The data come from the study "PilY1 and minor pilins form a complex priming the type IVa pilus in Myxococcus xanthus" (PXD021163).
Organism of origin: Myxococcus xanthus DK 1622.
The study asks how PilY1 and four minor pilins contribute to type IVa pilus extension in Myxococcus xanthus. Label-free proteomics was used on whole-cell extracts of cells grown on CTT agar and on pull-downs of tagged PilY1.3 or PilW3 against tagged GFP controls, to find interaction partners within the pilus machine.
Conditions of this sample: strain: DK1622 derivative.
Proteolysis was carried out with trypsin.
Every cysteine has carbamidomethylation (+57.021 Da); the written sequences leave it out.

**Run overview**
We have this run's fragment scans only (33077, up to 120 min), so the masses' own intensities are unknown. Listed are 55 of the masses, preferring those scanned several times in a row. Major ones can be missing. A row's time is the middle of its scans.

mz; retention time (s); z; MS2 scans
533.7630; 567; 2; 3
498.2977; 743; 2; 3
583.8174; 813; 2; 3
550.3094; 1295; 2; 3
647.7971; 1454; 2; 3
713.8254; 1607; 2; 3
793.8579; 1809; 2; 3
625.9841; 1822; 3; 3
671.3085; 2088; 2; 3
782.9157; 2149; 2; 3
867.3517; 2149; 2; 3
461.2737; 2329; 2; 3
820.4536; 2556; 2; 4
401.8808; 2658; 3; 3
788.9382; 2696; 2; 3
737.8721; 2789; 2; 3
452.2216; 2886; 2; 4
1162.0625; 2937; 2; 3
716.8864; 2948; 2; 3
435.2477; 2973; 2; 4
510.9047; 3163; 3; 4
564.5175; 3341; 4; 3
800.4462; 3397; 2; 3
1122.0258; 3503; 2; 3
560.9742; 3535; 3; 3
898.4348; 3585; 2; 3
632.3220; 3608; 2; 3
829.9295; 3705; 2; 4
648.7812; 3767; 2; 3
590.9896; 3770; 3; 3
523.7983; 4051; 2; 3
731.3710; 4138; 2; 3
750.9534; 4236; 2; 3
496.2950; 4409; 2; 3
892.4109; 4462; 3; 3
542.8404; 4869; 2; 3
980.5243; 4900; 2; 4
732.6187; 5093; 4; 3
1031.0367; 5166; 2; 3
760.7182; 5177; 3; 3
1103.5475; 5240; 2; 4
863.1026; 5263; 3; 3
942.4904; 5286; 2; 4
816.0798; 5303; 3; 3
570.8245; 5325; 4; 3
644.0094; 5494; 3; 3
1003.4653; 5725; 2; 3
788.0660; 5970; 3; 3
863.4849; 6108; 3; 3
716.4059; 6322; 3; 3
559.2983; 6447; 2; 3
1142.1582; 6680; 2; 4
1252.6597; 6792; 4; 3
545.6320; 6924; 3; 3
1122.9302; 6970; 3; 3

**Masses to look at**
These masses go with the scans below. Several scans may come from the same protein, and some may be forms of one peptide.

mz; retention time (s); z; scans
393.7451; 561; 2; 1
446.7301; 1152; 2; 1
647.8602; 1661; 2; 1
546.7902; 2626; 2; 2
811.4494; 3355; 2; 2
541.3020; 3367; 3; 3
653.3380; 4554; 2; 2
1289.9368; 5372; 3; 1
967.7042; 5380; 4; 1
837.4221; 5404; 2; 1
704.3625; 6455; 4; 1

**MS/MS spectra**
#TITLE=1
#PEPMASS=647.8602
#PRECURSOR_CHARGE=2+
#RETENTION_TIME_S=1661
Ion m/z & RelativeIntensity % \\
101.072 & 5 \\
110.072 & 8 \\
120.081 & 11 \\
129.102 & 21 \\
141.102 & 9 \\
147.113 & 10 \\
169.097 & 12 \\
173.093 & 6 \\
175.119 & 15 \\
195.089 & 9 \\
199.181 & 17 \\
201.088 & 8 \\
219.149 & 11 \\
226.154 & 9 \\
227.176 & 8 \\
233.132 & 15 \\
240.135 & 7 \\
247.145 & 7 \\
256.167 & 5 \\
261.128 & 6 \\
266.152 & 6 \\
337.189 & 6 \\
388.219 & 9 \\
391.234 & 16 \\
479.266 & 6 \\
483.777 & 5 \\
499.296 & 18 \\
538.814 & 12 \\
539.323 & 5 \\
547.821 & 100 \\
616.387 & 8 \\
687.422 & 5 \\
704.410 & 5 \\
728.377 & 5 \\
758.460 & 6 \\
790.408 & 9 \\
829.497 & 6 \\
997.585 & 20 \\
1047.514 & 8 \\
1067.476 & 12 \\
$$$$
Explained peaks: y1 = 147.113 | y3 = 391.234 | y5 = 616.387 | y6 = 687.422 | y7 = 758.460 | y8 = 829.497 | y10 = 997.585 | y10^2+ = 499.296 | y11^2+ = 547.821 | b2 = 201.088 | y1-H2O = 129.102 | a2 = 173.093 | int AP-CO = 141.102 | int AP = 169.097 | int PK = 226.154 | int PAA = 240.135 | int APP = 266.152 | int APPA = 337.189 | int PPAAAA = 479.266 | immonium F = 120.081
Potential peptides: {"EAPPAAAAPKPFK": 0.99}
From: Peptidase, M16 (Pitrilysin) family (MXAN_1624, Q1DBU7)

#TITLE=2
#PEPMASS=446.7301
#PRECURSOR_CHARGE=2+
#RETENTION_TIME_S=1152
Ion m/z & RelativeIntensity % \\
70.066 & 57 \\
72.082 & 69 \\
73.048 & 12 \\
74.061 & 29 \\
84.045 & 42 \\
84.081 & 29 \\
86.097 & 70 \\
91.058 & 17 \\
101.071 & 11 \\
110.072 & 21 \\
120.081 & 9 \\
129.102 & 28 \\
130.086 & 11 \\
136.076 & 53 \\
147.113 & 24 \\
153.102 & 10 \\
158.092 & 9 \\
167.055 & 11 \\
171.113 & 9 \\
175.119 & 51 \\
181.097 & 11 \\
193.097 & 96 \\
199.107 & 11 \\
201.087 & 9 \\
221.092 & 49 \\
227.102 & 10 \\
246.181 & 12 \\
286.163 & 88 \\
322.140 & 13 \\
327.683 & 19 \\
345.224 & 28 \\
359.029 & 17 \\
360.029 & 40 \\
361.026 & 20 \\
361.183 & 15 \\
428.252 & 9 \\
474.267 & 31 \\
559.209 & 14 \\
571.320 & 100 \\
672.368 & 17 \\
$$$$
Explained peaks: y1 = 175.119 | y3 = 345.224 | y4 = 474.267 | y5 = 571.320 | y5^2+ = 286.163 | y6 = 672.368 | b2 = 221.092 | b3 = 322.140 | y1-NH3 = 158.092 | y6-H2O^2+ = 327.683 | a2 = 193.097 | int AV = 171.113 | int TP-H2O = 181.097 | int TP = 199.107 | int EA = 201.087 | int PE = 227.102 | immonium P = 70.066 | immonium V = 72.082 | immonium T = 74.061 | immonium E-H2O = 84.045 | immonium Y = 136.076
Potential peptides: {"GYTPEAVR": 0.99}
From: Peptidase, M16 (Pitrilysin) family (MXAN_1624, Q1DBU7)

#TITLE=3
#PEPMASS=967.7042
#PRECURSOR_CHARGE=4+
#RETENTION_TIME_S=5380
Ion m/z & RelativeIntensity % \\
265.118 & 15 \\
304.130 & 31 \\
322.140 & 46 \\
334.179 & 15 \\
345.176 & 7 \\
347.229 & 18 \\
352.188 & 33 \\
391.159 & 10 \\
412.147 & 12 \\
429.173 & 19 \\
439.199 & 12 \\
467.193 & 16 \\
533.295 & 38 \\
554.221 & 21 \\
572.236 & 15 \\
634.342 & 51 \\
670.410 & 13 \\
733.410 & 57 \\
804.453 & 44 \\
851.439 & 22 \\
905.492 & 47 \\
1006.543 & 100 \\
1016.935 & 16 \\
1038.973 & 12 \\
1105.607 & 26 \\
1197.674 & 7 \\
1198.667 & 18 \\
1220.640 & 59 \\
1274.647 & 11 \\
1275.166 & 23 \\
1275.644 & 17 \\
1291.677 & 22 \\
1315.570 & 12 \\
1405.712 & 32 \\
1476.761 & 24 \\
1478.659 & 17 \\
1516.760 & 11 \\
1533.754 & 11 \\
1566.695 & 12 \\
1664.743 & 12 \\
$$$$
Explained peaks: y3 = 347.229 | y5 = 533.295 | y6 = 634.342 | y7 = 733.410 | y8 = 804.453 | y9 = 905.492 | y10 = 1006.543 | y11 = 1105.607 | y12 = 1220.640 | y13 = 1291.677 | y14 = 1405.712 | b3 = 322.140 | b5 = 572.236 | y13-NH3 = 1274.647 | y15-NH3 = 1516.760 | b3-H2O = 304.130 | b4-H2O = 467.193 | b5-H2O = 554.221 | b23-H2O^2+ = 1315.570 | int YT = 265.118 | int QNAD = 429.173 | y13-NH3 13C = 1275.644
Potential peptides: {"GYTYSPYSDVSTHLEDAYWVQNADVTTAVTGESLK": 0.90}
From: Peptidase, M16 (Pitrilysin) family (MXAN_1624, Q1DBU7)

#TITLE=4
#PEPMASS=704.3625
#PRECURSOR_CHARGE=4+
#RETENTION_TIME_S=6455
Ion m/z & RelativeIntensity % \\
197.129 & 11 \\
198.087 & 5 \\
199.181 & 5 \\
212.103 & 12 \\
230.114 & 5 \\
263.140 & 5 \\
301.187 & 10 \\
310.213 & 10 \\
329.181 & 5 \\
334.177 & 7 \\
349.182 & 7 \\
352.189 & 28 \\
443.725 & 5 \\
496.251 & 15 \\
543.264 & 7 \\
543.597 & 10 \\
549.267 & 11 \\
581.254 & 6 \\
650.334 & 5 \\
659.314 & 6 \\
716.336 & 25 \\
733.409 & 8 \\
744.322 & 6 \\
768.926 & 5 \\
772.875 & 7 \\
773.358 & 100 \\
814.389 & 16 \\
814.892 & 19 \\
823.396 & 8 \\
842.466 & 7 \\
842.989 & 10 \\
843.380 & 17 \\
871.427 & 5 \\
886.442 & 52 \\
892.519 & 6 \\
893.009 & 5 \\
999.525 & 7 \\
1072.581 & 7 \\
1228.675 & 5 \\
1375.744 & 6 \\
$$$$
Explained peaks: y3 = 349.182 | y4 = 496.251 | y5 = 659.314 | y6 = 716.336 | y7 = 773.358 | y8 = 886.442 | y8^2+ = 443.725 | y9 = 999.525 | int QT-H2O = 212.103 | int QT = 230.114 | int YV = 263.140 | int QTV = 329.181 | int PPSSPD = 581.254
Potential peptides: {"GLPPSSPDYVKQTVMNTLLGGYFSSR": 0.90}
From: Peptidase, M16 (Pitrilysin) family (MXAN_1624, Q1DBU7)

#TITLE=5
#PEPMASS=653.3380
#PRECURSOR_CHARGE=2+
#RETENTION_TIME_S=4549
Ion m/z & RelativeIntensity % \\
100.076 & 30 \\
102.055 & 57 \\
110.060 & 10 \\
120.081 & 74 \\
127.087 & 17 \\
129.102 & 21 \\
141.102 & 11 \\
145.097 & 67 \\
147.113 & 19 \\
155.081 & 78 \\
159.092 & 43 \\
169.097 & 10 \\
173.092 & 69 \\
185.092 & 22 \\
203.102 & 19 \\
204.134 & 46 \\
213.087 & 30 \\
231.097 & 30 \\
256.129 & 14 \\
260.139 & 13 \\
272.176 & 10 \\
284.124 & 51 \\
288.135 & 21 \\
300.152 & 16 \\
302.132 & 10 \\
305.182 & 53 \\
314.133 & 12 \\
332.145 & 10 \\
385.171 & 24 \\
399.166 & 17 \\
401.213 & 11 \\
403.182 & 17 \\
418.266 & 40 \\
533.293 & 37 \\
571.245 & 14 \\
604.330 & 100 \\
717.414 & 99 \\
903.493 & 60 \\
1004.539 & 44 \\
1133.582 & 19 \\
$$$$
Explained peaks: y1 = 147.113 | y2 = 204.134 | y3 = 305.182 | y4 = 418.266 | y5 = 533.293 | y6 = 604.330 | y7 = 717.414 | y8 = 903.493 | y9 = 1004.539 | y10 = 1133.582 | b2 = 173.092 | b3 = 302.132 | b4 = 403.182 | y1-H2O = 129.102 | b2-H2O = 155.081 | b3-H2O = 284.124 | b4-H2O = 385.171 | b5-H2O = 571.245 | a2 = 145.097 | int TE-CO = 203.102 | int TE-H2O = 213.087 | int TE = 231.097 | int TW-CO = 260.139 | int TW = 288.135 | int TET-H2O = 314.133 | int TET = 332.145 | immonium E = 102.055 | immonium W = 159.092
Potential peptides: {"ATETWLADLTGK": 0.99}
From: Peptidase, M16 (Pitrilysin) family (MXAN_1624, Q1DBU7)

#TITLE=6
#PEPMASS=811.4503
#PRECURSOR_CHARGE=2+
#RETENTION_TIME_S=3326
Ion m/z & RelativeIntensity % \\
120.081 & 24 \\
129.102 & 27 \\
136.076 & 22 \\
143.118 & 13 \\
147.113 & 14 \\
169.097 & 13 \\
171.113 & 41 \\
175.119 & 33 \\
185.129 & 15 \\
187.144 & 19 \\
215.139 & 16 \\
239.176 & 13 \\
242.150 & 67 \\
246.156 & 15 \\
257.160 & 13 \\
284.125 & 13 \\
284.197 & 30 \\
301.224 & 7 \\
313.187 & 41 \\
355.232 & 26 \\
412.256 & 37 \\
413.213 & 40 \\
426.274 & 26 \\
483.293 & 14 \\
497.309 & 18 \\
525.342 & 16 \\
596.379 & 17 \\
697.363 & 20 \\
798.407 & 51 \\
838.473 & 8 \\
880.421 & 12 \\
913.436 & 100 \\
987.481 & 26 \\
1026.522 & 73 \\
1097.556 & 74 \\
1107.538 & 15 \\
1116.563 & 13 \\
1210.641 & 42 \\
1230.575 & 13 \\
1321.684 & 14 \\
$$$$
Explained peaks: y1 = 147.113 | y3 = 413.213 | y6 = 697.363 | y7 = 798.407 | y8 = 913.436 | y9 = 1026.522 | y10 = 1097.556 | y11 = 1210.641 | b2 = 171.113 | b3 = 284.197 | b4 = 412.256 | b5 = 525.342 | b6 = 596.379 | y1-H2O = 129.102 | y12-NH3 = 1321.684 | a2 = 143.118 | int AI = 185.129 | int IQ = 242.150 | int AIQ = 313.187 | int IQL = 355.232 | int AIQL = 426.274
Potential peptides: {"VAIQLAIDTGNIHEK": 0.99}
From: Peptidase, M16 (Pitrilysin) family (MXAN_1624, Q1DBU7)

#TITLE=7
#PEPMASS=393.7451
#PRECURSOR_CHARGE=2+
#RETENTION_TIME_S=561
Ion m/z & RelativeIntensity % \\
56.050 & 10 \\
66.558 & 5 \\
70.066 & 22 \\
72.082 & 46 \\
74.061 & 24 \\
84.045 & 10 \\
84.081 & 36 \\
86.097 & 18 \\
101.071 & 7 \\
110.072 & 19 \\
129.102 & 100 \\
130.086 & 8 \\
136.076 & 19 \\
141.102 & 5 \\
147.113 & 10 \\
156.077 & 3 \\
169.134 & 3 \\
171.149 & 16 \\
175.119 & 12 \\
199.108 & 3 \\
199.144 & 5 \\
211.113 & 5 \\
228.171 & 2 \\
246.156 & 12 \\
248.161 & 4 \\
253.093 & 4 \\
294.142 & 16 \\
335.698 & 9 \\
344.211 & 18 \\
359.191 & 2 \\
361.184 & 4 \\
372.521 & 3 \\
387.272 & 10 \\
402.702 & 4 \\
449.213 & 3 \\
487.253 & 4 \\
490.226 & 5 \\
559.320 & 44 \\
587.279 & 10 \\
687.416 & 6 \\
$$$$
Explained peaks: y1 = 175.119 | y3 = 387.272 | y5 = 559.320 | y6 = 687.416 | y6^2+ = 344.211 | b2 = 228.171 | y6-NH3^2+ = 335.698 | immonium V = 72.082 | immonium K-NH3 = 84.081 | immonium L/I = 86.097
Potential peptides: {"VKGDLVR": 0.80, "VKGQQVK": 0.15}
The evidence is split between these peptides.
From: Peptidase, M16 (Pitrilysin) family (MXAN_1624, Q1DBU7), if the peptide is right

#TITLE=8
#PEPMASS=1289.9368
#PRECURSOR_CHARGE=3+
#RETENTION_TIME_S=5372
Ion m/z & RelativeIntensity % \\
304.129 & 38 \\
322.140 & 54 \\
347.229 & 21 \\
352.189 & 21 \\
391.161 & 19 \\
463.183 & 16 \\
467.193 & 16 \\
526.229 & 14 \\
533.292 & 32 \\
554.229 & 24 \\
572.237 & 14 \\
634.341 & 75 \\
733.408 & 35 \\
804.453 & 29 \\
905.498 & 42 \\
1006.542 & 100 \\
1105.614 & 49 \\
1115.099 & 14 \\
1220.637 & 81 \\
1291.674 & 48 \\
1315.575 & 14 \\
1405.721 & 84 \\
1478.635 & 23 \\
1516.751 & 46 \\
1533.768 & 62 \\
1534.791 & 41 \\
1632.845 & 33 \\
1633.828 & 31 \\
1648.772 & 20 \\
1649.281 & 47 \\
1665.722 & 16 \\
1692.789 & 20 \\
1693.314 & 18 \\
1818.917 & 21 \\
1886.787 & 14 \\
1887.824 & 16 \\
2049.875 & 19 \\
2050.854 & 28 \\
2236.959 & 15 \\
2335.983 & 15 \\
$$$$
Same neutral mass as scan 3, in a different charge state and at about the same time. Shared peaks include scan 3's y7, y8, y9, y10, y11, y12, y13 and y14.
Explained peaks: y3 = 347.229 | y5 = 533.292 | y6 = 634.341 | y7 = 733.408 | y8 = 804.453 | y9 = 905.498 | y10 = 1006.542 | y11 = 1105.614 | y12 = 1220.637 | y13 = 1291.674 | y14 = 1405.721 | y15 = 1533.768 | y16 = 1632.845 | y17 = 1818.917 | y30^2+ = 1648.772 | b3 = 322.140 | b5 = 572.237 | b17 = 1886.787 | b18 = 2049.875 | y15-NH3 = 1516.751 | b3-H2O = 304.129 | b4-H2O = 467.193 | b5-H2O = 554.229 | b23-H2O^2+ = 1315.575 | int PYSD = 463.183 | y30^2+ 13C = 1649.281
Potential peptides: {"GYTYSPYSDVSTHLEDAYWVQNADVTTAVTGESLK": 0.99}
From: Peptidase, M16 (Pitrilysin) family (MXAN_1624, Q1DBU7)

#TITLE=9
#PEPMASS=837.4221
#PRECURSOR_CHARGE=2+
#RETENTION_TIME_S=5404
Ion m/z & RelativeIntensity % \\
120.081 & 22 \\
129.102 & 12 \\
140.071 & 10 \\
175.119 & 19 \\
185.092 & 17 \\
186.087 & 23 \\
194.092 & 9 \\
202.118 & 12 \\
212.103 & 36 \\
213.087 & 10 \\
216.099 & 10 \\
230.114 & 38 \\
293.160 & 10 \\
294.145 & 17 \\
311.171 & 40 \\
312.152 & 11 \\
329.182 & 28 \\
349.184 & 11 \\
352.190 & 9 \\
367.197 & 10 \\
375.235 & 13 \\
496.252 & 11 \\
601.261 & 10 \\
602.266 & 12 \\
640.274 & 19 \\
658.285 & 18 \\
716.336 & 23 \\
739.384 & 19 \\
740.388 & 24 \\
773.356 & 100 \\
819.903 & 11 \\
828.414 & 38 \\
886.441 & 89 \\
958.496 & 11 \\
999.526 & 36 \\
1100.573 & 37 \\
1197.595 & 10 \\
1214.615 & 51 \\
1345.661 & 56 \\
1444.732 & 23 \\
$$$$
Compared with scan 4, this peptide measures about 1140.59 Da lighter. Shared peaks include scan 4's y3, y4, y6, y7, y8 and y9.
Explained peaks: y1 = 175.119 | y3 = 349.184 | y4 = 496.252 | y6 = 716.336 | y7 = 773.356 | y8 = 886.441 | y9 = 999.526 | y10 = 1100.573 | y11 = 1214.615 | y12 = 1345.661 | y13 = 1444.732 | b2 = 230.114 | b3 = 329.182 | b9 = 958.496 | y11-NH3 = 1197.595 | b2-H2O = 212.103 | b2-NH3 = 213.087 | b3-H2O = 311.171 | b3-NH3 = 312.152 | b6-NH3 = 658.285 | a2 = 202.118 | prec-H2O^2+ = 828.414 | int NT = 216.099 | immonium F = 120.081
Potential peptides: {"QTVMNTLLGGYFSSR": 0.99}
From: Peptidase, M16 (Pitrilysin) family (MXAN_1624, Q1DBU7)

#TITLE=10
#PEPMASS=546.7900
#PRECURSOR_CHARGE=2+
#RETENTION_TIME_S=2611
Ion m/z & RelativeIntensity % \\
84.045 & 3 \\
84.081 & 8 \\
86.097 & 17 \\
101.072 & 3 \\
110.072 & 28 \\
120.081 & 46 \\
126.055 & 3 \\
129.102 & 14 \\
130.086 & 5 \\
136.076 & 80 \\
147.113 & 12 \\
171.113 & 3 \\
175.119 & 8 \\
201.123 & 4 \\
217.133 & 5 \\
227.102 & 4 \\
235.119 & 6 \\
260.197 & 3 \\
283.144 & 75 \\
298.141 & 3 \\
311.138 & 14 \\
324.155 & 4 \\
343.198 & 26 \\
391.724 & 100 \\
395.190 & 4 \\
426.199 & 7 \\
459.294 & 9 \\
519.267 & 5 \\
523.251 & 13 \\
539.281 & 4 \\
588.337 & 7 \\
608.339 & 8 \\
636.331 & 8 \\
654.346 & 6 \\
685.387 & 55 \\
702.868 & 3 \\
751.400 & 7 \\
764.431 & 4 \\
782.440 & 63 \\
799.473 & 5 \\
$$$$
Explained peaks: y1 = 147.113 | y2 = 260.197 | y4 = 459.294 | y5 = 588.337 | y6 = 685.387 | y6^2+ = 343.198 | y7 = 782.440 | y7^2+ = 391.724 | b2 = 311.138 | y1-H2O = 129.102 | y1-NH3 = 130.086 | y7-H2O = 764.431 | a2 = 283.144 | int PE = 227.102 | int PEA = 298.141 | int PPE = 324.155 | int PPEA = 395.190 | int PEAQ = 426.199 | int PPEAQ = 523.251 | int PEAQL = 539.281 | int PPEAQL = 636.331 | immonium E-H2O = 84.045 | immonium K-NH3 = 84.081 | immonium L/I = 86.097 | immonium Q = 101.072 | immonium F = 120.081 | immonium Y = 136.076
Potential peptides: {"YFPPEAQLK": 0.99}
From: Peptidase, M16 (Pitrilysin) family (MXAN_1624, Q1DBU7)

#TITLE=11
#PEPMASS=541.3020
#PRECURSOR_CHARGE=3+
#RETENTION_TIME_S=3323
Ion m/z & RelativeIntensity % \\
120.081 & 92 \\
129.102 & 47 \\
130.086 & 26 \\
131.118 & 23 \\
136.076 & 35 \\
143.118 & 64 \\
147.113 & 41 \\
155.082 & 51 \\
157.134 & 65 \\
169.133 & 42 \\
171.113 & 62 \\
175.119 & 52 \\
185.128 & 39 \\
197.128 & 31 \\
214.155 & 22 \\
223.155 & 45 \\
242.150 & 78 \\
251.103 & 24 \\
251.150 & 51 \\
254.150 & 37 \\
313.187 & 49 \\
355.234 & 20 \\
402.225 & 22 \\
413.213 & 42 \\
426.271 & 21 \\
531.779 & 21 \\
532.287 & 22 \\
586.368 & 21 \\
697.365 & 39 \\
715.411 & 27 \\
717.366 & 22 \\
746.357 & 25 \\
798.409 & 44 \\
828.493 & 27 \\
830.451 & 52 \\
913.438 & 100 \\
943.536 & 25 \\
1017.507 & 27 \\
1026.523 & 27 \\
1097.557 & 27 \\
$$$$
The same neutral mass as scan 6, at another charge and at about the same time. Shared peaks include that scan's b2, y1, y3, y6, y7, y8, y9 and y10.
Explained peaks: y1 = 147.113 | y3 = 413.213 | y6 = 697.365 | y7 = 798.409 | y8 = 913.438 | y9 = 1026.523 | y10 = 1097.557 | b2 = 171.113 | y1-H2O = 129.102 | y1-NH3 = 130.086 | a2 = 143.118 | int AIQ = 313.187 | int IQL = 355.234 | int AIQL = 426.271
Potential peptides: {"VAIQLAIDTGNIHEK": 0.99}
From: Peptidase, M16 (Pitrilysin) family (MXAN_1624, Q1DBU7)

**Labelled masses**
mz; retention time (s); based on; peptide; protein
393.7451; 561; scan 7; VKGDLVR (uncertain); Peptidase, M16 (Pitrilysin) family (Q1DBU7), if the peptide is right
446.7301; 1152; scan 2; GYTPEAVR; Peptidase, M16 (Pitrilysin) family (Q1DBU7)
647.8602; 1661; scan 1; EAPPAAAAPKPFK; Peptidase, M16 (Pitrilysin) family (Q1DBU7)
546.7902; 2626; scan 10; YFPPEAQLK; Peptidase, M16 (Pitrilysin) family (Q1DBU7)
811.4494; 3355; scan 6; VAIQLAIDTGNIHEK; Peptidase, M16 (Pitrilysin) family (Q1DBU7)
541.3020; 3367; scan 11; VAIQLAIDTGNIHEK; Peptidase, M16 (Pitrilysin) family (Q1DBU7)
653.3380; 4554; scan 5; ATETWLADLTGK; Peptidase, M16 (Pitrilysin) family (Q1DBU7)
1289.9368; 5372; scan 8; GYTYSPYSDVSTHLEDAYWVQNADVTTAVTGESLK; Peptidase, M16 (Pitrilysin) family (Q1DBU7)
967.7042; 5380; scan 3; GYTYSPYSDVSTHLEDAYWVQNADVTTAVTGESLK; Peptidase, M16 (Pitrilysin) family (Q1DBU7)
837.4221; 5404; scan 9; QTVMNTLLGGYFSSR; Peptidase, M16 (Pitrilysin) family (Q1DBU7)
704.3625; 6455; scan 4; GLPPSSPDYVKQTVMNTLLGGYFSSR; Peptidase, M16 (Pitrilysin) family (Q1DBU7)

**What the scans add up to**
- Scans 1, 2, 3, 4, 5, 6, 8, 9, 10 and 11: 8 peptides of Peptidase, M16 (Pitrilysin) family (MXAN_1624, Q1DBU7). These scans cover residues 37-49, 75-101, 206-222, 296-321 and 331-365 of its 473 residues. Scan 7 may belong here too.